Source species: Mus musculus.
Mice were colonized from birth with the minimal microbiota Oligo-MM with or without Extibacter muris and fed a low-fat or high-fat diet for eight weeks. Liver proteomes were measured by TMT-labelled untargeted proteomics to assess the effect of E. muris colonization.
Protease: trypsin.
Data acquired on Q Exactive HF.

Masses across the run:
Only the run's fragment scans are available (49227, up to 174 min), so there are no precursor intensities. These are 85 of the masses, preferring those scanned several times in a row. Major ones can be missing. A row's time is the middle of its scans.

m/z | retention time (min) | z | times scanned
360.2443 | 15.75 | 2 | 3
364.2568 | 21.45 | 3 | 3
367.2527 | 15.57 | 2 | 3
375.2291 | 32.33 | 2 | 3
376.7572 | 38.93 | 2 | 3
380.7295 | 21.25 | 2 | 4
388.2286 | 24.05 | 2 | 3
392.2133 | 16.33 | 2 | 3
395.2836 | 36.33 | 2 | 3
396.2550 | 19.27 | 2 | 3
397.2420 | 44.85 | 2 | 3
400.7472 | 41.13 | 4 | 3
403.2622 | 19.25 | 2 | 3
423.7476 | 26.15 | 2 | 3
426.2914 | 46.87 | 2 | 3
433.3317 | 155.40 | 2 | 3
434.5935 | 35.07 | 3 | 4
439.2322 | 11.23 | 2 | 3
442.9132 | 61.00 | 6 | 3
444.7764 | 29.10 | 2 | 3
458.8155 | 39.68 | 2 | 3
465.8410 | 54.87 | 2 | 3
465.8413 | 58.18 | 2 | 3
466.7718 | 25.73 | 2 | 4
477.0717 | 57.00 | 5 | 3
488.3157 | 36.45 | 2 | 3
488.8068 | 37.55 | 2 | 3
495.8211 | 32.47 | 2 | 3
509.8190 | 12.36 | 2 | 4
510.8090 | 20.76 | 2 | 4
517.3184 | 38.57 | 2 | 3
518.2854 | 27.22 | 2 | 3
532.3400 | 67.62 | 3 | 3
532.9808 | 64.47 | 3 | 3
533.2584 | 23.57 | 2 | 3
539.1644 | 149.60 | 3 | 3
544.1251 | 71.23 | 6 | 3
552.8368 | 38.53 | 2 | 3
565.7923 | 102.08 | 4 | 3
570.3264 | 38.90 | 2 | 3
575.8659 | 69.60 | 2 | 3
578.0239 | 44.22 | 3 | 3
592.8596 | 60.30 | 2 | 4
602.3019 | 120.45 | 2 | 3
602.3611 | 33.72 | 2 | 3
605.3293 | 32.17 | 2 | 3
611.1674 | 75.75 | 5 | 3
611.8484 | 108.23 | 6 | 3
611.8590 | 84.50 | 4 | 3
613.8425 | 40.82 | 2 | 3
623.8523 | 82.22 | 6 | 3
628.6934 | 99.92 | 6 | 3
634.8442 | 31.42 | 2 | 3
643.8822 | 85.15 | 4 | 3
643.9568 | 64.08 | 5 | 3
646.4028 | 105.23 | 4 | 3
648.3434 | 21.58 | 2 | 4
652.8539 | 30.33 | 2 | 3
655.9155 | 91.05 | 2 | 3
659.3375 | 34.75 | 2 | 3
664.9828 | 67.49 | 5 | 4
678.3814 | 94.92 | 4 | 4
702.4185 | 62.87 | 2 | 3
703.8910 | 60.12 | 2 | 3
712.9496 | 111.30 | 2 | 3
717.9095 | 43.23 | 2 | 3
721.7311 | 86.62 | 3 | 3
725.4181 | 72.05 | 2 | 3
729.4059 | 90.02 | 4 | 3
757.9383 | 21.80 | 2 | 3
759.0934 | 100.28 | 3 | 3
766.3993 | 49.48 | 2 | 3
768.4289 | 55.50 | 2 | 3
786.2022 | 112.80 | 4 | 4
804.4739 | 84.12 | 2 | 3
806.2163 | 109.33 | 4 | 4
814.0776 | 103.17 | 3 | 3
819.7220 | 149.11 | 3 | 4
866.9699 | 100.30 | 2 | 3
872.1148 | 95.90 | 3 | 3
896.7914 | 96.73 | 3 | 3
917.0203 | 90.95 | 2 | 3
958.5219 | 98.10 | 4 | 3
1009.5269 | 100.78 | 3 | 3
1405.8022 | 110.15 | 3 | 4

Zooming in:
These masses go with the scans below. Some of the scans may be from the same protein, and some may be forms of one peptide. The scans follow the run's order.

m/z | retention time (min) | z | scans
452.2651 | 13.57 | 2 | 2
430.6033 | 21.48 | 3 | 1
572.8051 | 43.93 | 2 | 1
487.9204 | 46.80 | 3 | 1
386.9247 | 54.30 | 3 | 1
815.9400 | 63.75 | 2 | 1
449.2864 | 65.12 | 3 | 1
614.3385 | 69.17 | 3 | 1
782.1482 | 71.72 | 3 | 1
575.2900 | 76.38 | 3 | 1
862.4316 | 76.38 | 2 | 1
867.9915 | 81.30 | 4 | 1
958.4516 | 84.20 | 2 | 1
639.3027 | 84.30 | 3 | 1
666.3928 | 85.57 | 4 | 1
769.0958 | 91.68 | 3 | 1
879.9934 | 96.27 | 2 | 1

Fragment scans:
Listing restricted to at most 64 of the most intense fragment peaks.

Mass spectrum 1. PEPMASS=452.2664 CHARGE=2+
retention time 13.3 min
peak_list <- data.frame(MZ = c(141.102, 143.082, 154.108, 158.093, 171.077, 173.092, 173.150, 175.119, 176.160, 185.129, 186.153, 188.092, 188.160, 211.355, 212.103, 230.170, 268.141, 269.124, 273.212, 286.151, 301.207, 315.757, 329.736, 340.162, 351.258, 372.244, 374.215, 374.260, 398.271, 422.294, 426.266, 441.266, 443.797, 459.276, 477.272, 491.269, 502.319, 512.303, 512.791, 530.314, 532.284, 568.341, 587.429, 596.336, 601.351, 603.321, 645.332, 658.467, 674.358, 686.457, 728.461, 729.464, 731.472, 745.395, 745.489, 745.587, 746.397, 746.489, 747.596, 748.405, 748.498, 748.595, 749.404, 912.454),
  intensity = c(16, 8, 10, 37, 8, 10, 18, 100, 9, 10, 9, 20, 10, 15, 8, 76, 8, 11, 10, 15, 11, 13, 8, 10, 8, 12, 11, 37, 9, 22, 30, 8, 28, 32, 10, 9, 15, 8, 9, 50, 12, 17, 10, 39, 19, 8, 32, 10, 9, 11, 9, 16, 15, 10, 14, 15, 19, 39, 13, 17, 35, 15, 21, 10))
Assignments: y1-NH3 (158.093), y1 (175.119), cleaved tag (230.170), a1 (273.212), y2-NH3 (286.151), b1 (301.207), b2 (372.244), y3 (374.215), b3-H2O (441.266), b3 (459.276), a4 (502.319), b4-H2O (512.303), b4 (530.314), y5 (532.284), b5 (601.351), y6 (603.321)
Matches:
1. (+229.16)-AASAAQR | 99%
Protein: Talin-1 (Tln1, P26039)

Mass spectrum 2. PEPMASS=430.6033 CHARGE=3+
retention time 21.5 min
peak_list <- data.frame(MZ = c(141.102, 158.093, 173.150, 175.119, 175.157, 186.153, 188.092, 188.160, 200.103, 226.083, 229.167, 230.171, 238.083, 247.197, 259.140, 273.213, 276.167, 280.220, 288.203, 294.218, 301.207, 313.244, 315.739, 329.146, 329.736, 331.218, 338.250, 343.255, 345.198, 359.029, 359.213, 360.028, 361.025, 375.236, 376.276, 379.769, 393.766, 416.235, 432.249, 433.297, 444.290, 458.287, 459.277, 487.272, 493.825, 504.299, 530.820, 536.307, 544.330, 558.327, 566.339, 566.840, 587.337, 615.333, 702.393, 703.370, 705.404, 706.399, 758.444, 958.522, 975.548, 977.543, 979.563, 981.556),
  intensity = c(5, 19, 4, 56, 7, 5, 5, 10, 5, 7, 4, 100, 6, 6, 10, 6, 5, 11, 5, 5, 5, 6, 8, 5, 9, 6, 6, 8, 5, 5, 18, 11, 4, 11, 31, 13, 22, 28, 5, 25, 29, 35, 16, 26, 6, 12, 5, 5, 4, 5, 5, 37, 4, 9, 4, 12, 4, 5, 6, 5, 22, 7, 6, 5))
Assignments: y1-NH3 (158.093), y1 (175.119), cleaved tag (230.171), y2-NH3 (259.140), y2 (276.167), b1^2+ (294.218), AQE internal (329.146), b2^2+ (329.736), y3 (375.236), b3^2+ (393.766), b4^2+ (458.287), y6 (703.370)
Matches:
1. (+229.16)-K(+229.16)AQEVTR | 99%
Protein: Thyroid hormone-inducible hepatic protein (Thrsp, Q62264)

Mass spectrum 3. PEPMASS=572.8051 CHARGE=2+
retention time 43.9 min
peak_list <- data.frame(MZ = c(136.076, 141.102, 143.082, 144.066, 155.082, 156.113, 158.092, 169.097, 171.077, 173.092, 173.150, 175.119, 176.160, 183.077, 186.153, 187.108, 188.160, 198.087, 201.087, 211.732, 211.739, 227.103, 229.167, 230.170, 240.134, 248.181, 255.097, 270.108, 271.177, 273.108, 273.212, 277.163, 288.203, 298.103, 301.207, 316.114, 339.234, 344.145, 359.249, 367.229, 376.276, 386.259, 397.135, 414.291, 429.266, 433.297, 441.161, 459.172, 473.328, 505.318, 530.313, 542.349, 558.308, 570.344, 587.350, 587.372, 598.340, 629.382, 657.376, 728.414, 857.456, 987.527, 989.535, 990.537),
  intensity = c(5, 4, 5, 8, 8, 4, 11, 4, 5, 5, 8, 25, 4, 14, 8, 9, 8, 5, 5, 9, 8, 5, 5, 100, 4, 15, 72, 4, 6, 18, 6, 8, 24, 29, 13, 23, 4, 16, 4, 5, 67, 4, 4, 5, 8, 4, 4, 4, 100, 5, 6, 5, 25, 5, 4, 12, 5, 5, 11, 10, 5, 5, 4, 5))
Assignments: b1 (144.066), cleaved tag (230.170), b2-H2O (255.097), b2 (273.108), EAD-H2O internal (298.103), EAD internal (316.114), b3 (344.145), y1-NH3 (359.249), y1 (376.276), b4-H2O (441.161), b4 (459.172), y2 (473.328), y3-NH3 (570.344), y3 (587.372)
Matches:
1. (+42.01)-TEADVNPK(+229.16) | 99%
Protein: NHP2-like protein 1 (Snu13, Q9D0T1)

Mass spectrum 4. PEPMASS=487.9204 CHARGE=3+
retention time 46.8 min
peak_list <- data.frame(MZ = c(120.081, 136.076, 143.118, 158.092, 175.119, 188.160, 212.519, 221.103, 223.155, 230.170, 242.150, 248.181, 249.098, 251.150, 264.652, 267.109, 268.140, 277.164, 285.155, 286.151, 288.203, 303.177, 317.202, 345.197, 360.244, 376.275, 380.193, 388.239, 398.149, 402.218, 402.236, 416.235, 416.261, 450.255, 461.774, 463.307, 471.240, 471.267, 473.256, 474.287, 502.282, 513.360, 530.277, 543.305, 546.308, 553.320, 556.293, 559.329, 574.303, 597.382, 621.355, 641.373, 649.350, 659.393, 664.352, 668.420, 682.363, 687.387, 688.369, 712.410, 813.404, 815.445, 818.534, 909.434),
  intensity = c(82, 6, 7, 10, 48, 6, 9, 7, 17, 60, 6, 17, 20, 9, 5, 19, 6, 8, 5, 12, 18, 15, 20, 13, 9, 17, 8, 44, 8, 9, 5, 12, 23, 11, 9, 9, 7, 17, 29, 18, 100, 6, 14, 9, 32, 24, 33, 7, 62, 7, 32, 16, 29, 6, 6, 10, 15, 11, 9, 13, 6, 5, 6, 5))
Assignments: imm. F (120.081), y1-NH3 (158.092), y1 (175.119), HI-CO internal (223.155), cleaved tag (230.170), IQ internal (242.150), EH-H2O internal (249.098), HI internal (251.150), EH internal (267.109), y4^2+ (277.164), y2-NH3 (286.151), y2 (303.177), b1 (317.202), a2 (360.244), EHI internal (380.193), b2 (388.239), MEH internal (398.149), y3 (416.261), a3 (474.287), b3 (502.282), y4 (553.320), a4 (621.355), b4 (649.350), y5-H2O (664.352), y5 (682.363), y6 (813.404), b6 (909.434)
Matches:
1. (+229.16)-SANFMEHIQR | 99%
Protein: E3 ubiquitin-protein ligase RNF114 (Rnf114, Q9ET26)

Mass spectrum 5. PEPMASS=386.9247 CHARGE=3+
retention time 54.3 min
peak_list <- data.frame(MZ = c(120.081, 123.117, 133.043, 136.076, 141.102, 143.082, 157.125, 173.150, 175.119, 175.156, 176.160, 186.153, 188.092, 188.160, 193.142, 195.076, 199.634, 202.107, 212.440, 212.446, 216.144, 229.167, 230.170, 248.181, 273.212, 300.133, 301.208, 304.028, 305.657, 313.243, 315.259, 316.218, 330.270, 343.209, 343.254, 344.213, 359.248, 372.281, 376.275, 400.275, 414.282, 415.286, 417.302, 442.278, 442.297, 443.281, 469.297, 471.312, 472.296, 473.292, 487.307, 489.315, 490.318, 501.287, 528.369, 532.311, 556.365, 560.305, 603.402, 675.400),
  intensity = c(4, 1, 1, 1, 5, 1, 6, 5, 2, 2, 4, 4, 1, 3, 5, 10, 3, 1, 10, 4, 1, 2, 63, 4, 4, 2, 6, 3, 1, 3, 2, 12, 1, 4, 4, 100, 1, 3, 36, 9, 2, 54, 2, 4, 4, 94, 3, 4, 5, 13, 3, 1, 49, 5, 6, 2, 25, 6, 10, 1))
Assignments: no assignments
Matches: not identified

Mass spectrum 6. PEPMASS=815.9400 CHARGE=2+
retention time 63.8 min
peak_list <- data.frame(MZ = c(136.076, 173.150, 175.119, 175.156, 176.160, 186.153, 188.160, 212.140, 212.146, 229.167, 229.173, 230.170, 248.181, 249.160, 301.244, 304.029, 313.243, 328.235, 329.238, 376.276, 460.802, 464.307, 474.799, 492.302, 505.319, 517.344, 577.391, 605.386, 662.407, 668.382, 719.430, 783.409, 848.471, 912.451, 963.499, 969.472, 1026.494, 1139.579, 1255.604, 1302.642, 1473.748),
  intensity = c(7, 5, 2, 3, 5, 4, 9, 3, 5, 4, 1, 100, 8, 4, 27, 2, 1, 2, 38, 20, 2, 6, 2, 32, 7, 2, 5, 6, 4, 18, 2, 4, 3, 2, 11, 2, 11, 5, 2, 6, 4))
Assignments: imm. Y (136.076), cleaved tag (230.170), a1 (301.244), b1 (329.238), y1 (376.276), a2 (464.307), b2 (492.302), y2 (505.319), a3 (577.391), b3 (605.386), b4 (662.407), y3 (668.382), b5 (719.430), y4 (783.409), b6 (848.471), y5 (912.451), b7 (963.499), y6 (969.472), y7 (1026.494), y8 (1139.579), b9 (1255.604), y9 (1302.642)
Matches:
1. (+229.16)-VYIGGEDYEK(+229.16) | 99%
Protein: Indolethylamine N-methyltransferase (Inmt, P40936)

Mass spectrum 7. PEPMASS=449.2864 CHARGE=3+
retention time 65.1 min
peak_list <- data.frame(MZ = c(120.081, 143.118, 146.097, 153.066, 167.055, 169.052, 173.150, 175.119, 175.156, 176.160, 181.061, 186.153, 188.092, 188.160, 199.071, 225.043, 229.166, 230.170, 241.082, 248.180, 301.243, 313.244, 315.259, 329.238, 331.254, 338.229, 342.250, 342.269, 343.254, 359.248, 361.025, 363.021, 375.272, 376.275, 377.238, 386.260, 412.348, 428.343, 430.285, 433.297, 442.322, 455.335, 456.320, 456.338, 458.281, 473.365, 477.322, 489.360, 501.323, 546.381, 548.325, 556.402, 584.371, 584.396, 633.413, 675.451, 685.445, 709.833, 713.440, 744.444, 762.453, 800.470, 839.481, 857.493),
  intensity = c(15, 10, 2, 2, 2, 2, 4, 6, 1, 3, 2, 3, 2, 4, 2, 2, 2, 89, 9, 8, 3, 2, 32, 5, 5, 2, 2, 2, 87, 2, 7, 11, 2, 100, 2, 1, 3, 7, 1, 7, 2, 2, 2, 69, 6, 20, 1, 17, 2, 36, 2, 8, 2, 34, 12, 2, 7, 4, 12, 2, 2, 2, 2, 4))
Assignments: cleaved tag (230.170), a1 (315.259), b1 (343.254), y1-NH3 (359.248), y1 (376.275), a2 (428.343), b2 (456.338), y2 (489.360), y3 (546.381), a3 (556.402), b3 (584.396), y4 (633.413), a4 (685.445), b4 (713.440), y5-H2O (744.444), y5 (762.453), b5 (800.470), b6-H2O (839.481), b6 (857.493)
Matches:
1. (+229.16)-ILQESGLK(+229.16) | 98%
Protein: Flavin reductase (NADPH) (Blvrb, Q923D2)

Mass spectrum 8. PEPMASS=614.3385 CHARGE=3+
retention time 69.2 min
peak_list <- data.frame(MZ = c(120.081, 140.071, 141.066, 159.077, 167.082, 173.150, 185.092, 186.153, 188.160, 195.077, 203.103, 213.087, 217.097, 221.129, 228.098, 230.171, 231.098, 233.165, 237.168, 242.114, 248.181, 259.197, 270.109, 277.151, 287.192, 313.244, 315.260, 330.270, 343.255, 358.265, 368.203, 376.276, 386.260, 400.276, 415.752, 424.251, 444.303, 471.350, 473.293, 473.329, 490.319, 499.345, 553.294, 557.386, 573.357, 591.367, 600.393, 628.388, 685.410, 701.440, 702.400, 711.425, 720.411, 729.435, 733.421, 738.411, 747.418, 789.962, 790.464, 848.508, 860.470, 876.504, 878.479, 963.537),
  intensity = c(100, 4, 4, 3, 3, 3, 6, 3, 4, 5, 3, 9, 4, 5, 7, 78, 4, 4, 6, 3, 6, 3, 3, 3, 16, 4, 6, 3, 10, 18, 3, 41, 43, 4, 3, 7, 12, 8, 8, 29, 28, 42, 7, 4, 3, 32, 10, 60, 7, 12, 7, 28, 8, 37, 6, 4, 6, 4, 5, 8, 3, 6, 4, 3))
Assignments: imm. F (120.081), GT-H2O internal (141.066), GT internal (159.077), ET-CO internal (203.103), ET-H2O internal (213.087), cleaved tag (230.171), ET internal (231.098), a1 (259.197), b1 (287.192), a2 (358.265), y1 (376.276), b2 (386.260), a3 (471.350), y2-NH3 (473.293), y2 (490.319), b3 (499.345), y3-H2O (573.357), y3 (591.367), a4 (600.393), b4 (628.388), a5 (701.440), y4-H2O (702.400), b5-H2O (711.425), y4 (720.411), b5 (729.435), a6 (848.508), y6-H2O (860.470), b6 (876.504), y6 (878.479), b7 (963.537)
Matches:
1. (+229.16)-GVLETFSGTETNK(+229.16) | 99%
Protein: GTP:AMP phosphotransferase AK3, mitochondrial (Ak3, Q9WTP7)

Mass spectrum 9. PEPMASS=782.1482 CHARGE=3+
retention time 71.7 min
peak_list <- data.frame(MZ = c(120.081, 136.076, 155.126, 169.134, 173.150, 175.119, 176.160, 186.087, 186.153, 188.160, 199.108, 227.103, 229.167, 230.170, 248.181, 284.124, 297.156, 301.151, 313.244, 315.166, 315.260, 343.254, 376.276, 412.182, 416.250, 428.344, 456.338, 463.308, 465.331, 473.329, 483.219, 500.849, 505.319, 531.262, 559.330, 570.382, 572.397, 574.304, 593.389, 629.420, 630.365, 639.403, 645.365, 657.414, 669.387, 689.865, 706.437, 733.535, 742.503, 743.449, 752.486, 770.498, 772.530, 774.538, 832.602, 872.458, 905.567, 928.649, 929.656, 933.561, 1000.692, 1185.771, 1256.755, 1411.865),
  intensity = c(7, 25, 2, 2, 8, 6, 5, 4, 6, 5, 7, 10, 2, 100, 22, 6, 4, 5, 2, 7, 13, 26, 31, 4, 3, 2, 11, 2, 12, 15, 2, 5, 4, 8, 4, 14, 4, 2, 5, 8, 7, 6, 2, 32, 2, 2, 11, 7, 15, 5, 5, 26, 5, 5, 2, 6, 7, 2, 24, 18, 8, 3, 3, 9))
Assignments: imm. Y (136.076), GQ internal (186.087), PE-CO internal (199.108), PE internal (227.103), cleaved tag (230.170), PEG internal (284.124), QAP internal (297.156), INS internal (315.166), a1 (315.260), b1 (343.254), y1 (376.276), PEGQ internal (412.182), a2 (428.344), b2 (456.338), y4^2+ (465.331), PEGQA internal (483.219), y5^2+ (500.849), b3 (570.382), y7^2+ (593.389), a4 (629.420), y13^3+ (630.365), b4-H2O (639.403), b4 (657.414), y9^2+ (706.437), y2 (733.535), a5 (742.503), b5-H2O (752.486), b5 (770.498), y3 (832.602), a6 (905.567), y4 (929.656), b6 (933.561), y5 (1000.692), y7 (1185.771), y9 (1411.865)
Matches:
1. (+229.16)-LINSLYPEGQAPVK(+229.16)K(+229.16) | 99%
Protein: Transgelin-2 (Tagln2, Q9WVA4)

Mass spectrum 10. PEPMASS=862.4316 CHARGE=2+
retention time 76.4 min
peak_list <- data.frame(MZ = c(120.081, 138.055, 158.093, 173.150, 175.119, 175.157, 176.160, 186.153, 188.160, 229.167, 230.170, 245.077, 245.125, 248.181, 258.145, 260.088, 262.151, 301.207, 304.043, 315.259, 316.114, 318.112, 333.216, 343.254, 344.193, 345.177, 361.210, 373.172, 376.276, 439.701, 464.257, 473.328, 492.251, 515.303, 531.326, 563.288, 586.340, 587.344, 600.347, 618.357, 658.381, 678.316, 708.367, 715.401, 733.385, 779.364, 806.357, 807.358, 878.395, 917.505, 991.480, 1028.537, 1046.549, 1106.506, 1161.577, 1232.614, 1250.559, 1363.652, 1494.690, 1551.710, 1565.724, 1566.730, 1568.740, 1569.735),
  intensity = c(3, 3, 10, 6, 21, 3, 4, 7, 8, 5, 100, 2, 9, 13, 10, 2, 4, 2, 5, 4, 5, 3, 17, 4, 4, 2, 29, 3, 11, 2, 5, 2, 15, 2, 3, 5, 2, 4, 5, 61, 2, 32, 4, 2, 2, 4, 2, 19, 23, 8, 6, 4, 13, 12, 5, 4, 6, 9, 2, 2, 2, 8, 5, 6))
Assignments: y1-NH3 (158.093), y1 (175.119), cleaved tag (230.170), DE internal (245.077), y2-NH3 (245.125), SGL internal (258.145), DSG internal (260.088), y2 (262.151), ADE internal (316.114), MAD internal (318.112), a1 (333.216), y3-NH3 (344.193), b1 (361.210), LDSG internal (373.172), a2 (464.257), b2 (492.251), y5 (531.326), b3 (563.288), y6-H2O (600.347), y6 (618.357), b4 (678.316), y7 (733.385), a5 (779.364), b5 (807.358), b6 (878.395), y9 (917.505), b7 (991.480), y10-H2O (1028.537), y10 (1046.549), b8 (1106.506), y11 (1161.577), y12 (1232.614), b10 (1250.559), b11 (1363.652)
Matches:
1. (+229.16)-MMADEALDSGLVSR | 99%
Protein: Delta(3,5)-Delta(2,4)-dienoyl-CoA isomerase, mitochondrial (Ech1, O35459)

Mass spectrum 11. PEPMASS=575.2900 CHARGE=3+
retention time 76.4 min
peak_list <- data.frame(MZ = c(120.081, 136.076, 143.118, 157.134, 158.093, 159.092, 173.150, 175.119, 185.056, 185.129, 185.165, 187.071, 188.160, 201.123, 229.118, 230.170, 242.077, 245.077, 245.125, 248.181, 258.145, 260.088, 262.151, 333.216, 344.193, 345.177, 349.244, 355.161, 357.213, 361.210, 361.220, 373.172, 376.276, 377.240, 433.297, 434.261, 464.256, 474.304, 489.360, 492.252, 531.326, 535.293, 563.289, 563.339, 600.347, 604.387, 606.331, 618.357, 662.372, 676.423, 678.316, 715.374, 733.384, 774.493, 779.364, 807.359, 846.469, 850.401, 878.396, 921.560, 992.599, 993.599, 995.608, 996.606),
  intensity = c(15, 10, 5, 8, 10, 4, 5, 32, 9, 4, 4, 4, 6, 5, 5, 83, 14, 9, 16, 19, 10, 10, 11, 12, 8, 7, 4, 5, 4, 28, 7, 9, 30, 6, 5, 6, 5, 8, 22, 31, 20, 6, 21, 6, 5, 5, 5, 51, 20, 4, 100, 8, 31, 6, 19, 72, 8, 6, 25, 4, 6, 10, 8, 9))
The same neutral mass as scan 10, in a different charge state and at about the same time. Shared peaks include scan 10's b4, b5, b6, y1, y2, y5, y6 and y7.
Assignments: AL-CO internal (157.134), y1-NH3 (158.093), y1 (175.119), AL internal (185.129), AD internal (187.071), LD-CO internal (201.123), LD internal (229.118), cleaved tag (230.170), DSG-H2O internal (242.077), DE internal (245.077), y2-NH3 (245.125), SGL internal (258.145), DSG internal (260.088), y2 (262.151), a1 (333.216), y3-NH3 (344.193), SGLV internal (357.213), b1 (361.210), y3 (361.220), LDSG internal (373.172), a2 (464.256), y4 (474.304), b2 (492.252), y5 (531.326), a3 (535.293), b3 (563.289), y6-H2O (600.347), y6 (618.357), b4 (678.316), y7-H2O (715.374), y7 (733.384), a5 (779.364), b5 (807.359), y8 (846.469), a6 (850.401), b6 (878.396)
Matches:
1. (+229.16)-MMADEALDSGLVSR | 99%
Protein: Delta(3,5)-Delta(2,4)-dienoyl-CoA isomerase, mitochondrial (Ech1, O35459)

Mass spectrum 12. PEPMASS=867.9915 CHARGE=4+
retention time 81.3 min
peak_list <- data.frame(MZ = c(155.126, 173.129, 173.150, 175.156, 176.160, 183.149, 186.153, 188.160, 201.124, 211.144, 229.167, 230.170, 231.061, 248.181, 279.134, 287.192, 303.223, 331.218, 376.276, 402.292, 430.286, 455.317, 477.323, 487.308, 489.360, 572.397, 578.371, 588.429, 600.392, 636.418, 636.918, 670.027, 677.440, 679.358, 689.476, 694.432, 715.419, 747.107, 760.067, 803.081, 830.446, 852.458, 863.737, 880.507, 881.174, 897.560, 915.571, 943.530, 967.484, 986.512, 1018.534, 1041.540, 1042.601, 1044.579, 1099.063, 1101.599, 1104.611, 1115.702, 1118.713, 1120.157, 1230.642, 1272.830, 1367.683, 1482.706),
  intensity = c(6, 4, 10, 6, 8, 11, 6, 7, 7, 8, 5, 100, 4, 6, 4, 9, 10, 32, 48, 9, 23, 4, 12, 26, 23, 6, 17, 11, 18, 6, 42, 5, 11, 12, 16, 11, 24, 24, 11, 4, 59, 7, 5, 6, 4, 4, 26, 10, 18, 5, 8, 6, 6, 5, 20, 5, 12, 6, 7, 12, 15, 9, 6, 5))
Assignments: TV-CO internal (173.129), PL-CO internal (183.149), TV internal (201.124), PL internal (211.144), cleaved tag (230.170), DD internal (231.061), a1 (303.223), b1 (331.218), y1 (376.276), a2 (402.292), b2 (430.286), K(+229.16)P internal (455.317), b3 (487.308), y2 (489.360), a4 (572.397), y3 (588.429), b4 (600.392), y7^2+ (636.918), y4 (689.476), y8^2+ (694.432), b5 (715.419), y15^3+ (747.107), b6 (830.446), precursor-NH3^4+ (863.737), y19^3+ (880.507), y6-H2O (897.560), y6 (915.571), b7 (943.530), b17^2+ (1041.540), b8 (1044.579), b18^2+ (1099.063), b9 (1101.599), y15^2+ (1120.157), b10 (1230.642), y7 (1272.830)
Matches:
1. (+229.16)-TVGIDDLTGEPLIQREDDK(+229.16)PETVIK(+229.16) | 99%
Protein: GTP:AMP phosphotransferase AK3, mitochondrial (Ak3, Q9WTP7)

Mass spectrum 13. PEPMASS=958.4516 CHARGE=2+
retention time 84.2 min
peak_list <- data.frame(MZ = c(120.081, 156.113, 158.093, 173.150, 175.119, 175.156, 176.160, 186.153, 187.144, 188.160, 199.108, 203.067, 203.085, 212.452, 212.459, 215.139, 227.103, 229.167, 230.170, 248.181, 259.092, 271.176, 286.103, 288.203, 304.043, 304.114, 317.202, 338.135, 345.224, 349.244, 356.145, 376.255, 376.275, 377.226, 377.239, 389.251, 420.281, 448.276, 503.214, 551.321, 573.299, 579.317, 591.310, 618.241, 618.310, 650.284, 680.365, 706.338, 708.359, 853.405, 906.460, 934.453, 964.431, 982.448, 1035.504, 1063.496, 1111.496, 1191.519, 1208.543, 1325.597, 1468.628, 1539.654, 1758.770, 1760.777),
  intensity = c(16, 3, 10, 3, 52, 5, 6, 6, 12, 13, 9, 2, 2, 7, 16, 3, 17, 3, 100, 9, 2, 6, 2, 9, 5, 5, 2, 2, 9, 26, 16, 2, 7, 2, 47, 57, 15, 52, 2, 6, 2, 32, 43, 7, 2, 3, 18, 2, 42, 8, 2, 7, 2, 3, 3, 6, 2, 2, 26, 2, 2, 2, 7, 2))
Assignments: imm. F (120.081), y1-NH3 (158.093), y1 (175.119), TL-CO internal (187.144), EP-CO internal (199.108), DS internal (203.067), AM internal (203.085), TL internal (215.139), EP internal (227.103), cleaved tag (230.170), EE internal (259.092), y2-NH3 (271.176), SDT-H2O internal (286.103), y2 (288.203), SDT internal (304.114), EPE-H2O internal (338.135), a1 (349.244), EPE internal (356.145), b1 (377.239), y3 (389.251), a2 (420.281), b2 (448.276), PEEF internal (503.214), a3 (551.321), y5-H2O (573.299), b3 (579.317), y5 (591.310), PEEFD internal (618.241), a4 (680.365), y6 (706.338), b4 (708.359), y7 (853.405), a6 (906.460), b6 (934.453), y8-H2O (964.431), y8 (982.448), a7 (1035.504), b7 (1063.496), y9 (1111.496), y10-NH3 (1191.519), y10 (1208.543), b9 (1325.597), y12 (1468.628), y13 (1539.654)
Matches:
1. (+229.16)-FAMEPEEFDSDTLR | 99%
Protein: Protein disulfide-isomerase A4 (Pdia4, P08003)

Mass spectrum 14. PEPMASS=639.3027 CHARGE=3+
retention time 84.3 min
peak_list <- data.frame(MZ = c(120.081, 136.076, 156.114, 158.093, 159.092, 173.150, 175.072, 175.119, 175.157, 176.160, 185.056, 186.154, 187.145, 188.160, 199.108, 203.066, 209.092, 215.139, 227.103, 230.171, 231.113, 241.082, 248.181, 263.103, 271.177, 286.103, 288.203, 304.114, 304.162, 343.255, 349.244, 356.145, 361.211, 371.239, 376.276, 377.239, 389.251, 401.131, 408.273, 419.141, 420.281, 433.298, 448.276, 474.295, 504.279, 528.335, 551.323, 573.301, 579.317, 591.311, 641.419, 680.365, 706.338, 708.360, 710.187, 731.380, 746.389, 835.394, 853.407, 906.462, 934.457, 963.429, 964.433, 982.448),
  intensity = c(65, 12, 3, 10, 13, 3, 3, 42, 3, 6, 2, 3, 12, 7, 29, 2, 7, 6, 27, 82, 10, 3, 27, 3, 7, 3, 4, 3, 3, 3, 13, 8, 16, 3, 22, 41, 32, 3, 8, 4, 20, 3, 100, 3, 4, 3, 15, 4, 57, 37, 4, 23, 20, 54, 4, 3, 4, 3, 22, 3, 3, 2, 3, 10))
The same neutral mass as scan 13, at another charge and at about the same time. Shared peaks include scan 13's b6, y1, y2, y3, y5, y6, y7 and y8.
Assignments: imm. F (120.081), y1-NH3 (158.093), DS-CO internal (175.072), y1 (175.119), DS-H2O internal (185.056), TL-CO internal (187.145), EP-CO internal (199.108), DS internal (203.066), EP-H2O internal (209.092), TL internal (215.139), EP internal (227.103), cleaved tag (230.171), FD internal (263.103), y2-NH3 (271.177), SDT-H2O internal (286.103), y2 (288.203), SDT internal (304.114), a1 (349.244), EPE internal (356.145), y3-H2O (371.239), b1 (377.239), y3 (389.251), DSDT internal (419.141), a2 (420.281), b2 (448.276), y4 (504.279), a3 (551.323), y5-H2O (573.301), b3 (579.317), y5 (591.311), a4 (680.365), y6 (706.338), b4 (708.360), y7-H2O (835.394), y7 (853.407), a6 (906.462), b6 (934.457), y8-H2O (964.433), y8 (982.448)
Matches:
1. (+229.16)-FAMEPEEFDSDTLR | 99%
Protein: Protein disulfide-isomerase A4 (Pdia4, P08003)

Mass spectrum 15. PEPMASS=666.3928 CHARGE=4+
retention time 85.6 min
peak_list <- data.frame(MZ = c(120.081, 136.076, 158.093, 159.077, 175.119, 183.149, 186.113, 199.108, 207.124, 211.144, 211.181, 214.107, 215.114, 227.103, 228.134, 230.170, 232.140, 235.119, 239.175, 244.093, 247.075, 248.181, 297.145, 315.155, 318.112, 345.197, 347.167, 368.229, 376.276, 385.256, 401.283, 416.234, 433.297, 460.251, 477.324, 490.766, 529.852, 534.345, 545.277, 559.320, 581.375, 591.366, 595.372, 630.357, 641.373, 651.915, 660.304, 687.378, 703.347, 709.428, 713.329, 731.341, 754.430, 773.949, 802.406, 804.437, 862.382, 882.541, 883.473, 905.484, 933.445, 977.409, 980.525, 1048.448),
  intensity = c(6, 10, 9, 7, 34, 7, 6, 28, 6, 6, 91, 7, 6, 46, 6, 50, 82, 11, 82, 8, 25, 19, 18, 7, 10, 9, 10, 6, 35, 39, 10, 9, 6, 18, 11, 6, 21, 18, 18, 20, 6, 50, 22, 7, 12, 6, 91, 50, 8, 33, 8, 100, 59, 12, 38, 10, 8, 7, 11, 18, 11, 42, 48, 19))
Assignments: y1-NH3 (158.093), y1 (175.119), cleaved tag (230.170), y3-NH3 (368.229), y3 (385.256), b3^2+ (401.283), b6^2+ (529.852), b7^2+ (595.372), b8^2+ (651.915), b9^2+ (709.428), b10^2+ (773.949), y8 (882.541)
Matches:
1. (+229.16)-K(+229.16)TLISGMIDEPHAIVVDPLR | 90%
Protein: Prolow-density lipoprotein receptor-related protein 1 (Lrp1, Q91ZX7)

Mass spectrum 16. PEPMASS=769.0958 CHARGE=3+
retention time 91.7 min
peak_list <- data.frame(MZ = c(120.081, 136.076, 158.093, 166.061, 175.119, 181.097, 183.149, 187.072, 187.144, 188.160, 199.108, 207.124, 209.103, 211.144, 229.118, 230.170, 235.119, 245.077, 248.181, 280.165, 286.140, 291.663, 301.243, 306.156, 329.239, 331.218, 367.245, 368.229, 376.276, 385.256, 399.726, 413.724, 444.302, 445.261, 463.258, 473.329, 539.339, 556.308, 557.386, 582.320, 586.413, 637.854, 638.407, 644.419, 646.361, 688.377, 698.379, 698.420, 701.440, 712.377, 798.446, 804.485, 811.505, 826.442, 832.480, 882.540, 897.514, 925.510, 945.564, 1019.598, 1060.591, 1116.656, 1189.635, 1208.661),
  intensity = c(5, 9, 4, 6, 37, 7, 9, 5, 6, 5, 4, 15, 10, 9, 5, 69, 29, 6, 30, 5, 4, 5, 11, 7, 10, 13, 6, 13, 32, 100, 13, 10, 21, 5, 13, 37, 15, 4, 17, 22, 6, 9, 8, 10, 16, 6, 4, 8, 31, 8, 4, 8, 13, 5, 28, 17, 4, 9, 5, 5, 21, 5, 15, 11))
Compared with scan 15, the neutral mass is about 357.28 Da lighter. The peaks in common include that scan's y1, y3 and y8.
Assignments: y1-NH3 (158.093), y1 (175.119), PL-CO internal (183.149), PH-CO internal (207.124), HA internal (209.103), PL internal (211.144), ID internal (229.118), cleaved tag (230.170), PH internal (235.119), DE internal (245.077), y5-NH3^2+ (291.663), PHA internal (306.156), b1 (331.218), y3-H2O (367.245), y3-NH3 (368.229), y3 (385.256), b2 (444.302), b3 (557.386), y5-NH3 (582.320), b4 (644.419), y6 (698.420), b5 (701.440), b11^2+ (712.377), a6 (804.485), y7 (811.505), b6 (832.480), y8 (882.540), b7 (945.564), y9 (1019.598), b8 (1060.591), y10 (1116.656), b9 (1189.635)
Matches:
1. (+229.16)-TLISGMIDEPHAIVVDPLR | 99%
Protein: Prolow-density lipoprotein receptor-related protein 1 (Lrp1, Q91ZX7)

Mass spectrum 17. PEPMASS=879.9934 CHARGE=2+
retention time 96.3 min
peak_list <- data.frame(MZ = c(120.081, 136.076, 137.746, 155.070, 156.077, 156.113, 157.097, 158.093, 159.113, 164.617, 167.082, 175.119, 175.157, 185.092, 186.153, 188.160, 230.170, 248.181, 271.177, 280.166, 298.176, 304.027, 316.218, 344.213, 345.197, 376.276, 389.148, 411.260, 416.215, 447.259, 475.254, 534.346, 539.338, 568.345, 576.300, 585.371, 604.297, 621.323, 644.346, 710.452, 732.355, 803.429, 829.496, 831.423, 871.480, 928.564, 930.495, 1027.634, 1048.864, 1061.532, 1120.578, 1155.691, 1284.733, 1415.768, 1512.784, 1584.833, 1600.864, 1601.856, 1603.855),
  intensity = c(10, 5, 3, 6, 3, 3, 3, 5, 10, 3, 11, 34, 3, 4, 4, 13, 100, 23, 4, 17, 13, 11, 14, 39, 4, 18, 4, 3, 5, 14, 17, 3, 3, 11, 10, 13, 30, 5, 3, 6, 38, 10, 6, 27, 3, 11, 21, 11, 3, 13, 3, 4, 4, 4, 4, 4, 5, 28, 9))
Assignments: PS-CO internal (157.097), y1-NH3 (158.093), PS-H2O internal (167.082), y1 (175.119), PS internal (185.092), cleaved tag (230.170), y2-NH3 (271.177), IPS-H2O internal (280.166), IPS internal (298.176), a1 (316.218), b1 (344.213), MEQ internal (389.148), IPSL internal (411.260), a2 (447.259), b2 (475.254), y5-NH3 (568.345), a3 (576.300), y5 (585.371), b3 (604.297), b4 (732.355), a5 (803.429), y7 (829.496), b5 (831.423), precursor-NH3^2+ (871.480), y8 (928.564), b6 (930.495), y9 (1027.634), b7 (1061.532), y10 (1155.691), y11 (1284.733), y12 (1415.768)
Matches:
1. (+229.16)-NMEQVVMIPSLLR | 99%
Protein: Thyroid hormone-inducible hepatic protein (Thrsp, Q62264)

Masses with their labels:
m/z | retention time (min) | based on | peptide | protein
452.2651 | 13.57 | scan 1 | (+229.16)-AASAAQR | Tln1
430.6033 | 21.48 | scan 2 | (+229.16)-K(+229.16)AQEVTR | Thrsp
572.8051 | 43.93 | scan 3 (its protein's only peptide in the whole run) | (+42.01)-TEADVNPK(+229.16) | Snu13 (rests on one peptide)
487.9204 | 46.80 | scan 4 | (+229.16)-SANFMEHIQR | Rnf114
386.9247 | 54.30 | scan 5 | unknown | -
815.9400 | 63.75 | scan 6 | (+229.16)-VYIGGEDYEK(+229.16) | Inmt
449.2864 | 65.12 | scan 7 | (+229.16)-ILQESGLK(+229.16) | Blvrb
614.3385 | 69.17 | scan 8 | (+229.16)-GVLETFSGTETNK(+229.16) | Ak3
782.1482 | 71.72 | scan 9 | (+229.16)-LINSLYPEGQAPVK(+229.16)K(+229.16) | Tagln2
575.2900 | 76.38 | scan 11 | (+229.16)-MMADEALDSGLVSR | Ech1
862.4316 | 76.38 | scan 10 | (+229.16)-MMADEALDSGLVSR | Ech1
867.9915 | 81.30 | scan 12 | (+229.16)-TVGIDDLTGEPLIQREDDK(+229.16)PETVIK(+229.16) | Ak3
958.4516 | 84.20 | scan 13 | (+229.16)-FAMEPEEFDSDTLR | Pdia4
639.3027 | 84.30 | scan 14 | (+229.16)-FAMEPEEFDSDTLR | Pdia4
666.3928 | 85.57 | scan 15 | (+229.16)-K(+229.16)TLISGMIDEPHAIVVDPLR | Lrp1
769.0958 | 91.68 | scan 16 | (+229.16)-TLISGMIDEPHAIVVDPLR | Lrp1
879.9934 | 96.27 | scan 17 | (+229.16)-NMEQVVMIPSLLR | Thrsp

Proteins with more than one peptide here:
- Scans 2 and 17: 2 peptides of Thyroid hormone-inducible hepatic protein (Thrsp, Q62264). These scans cover residues 26-38 and 134-140 of its 150 residues.
- Scans 8 and 12: 2 peptides of GTP:AMP phosphotransferase AK3, mitochondrial (Ak3, Q9WTP7). These scans cover residues 147-171 and 191-203 of its 227 residues.
- Scans 15 and 16: 2 peptides of Prolow-density lipoprotein receptor-related protein 1 (Lrp1, Q91ZX7). These scans cover residues 3994-4013 of its 4545 residues.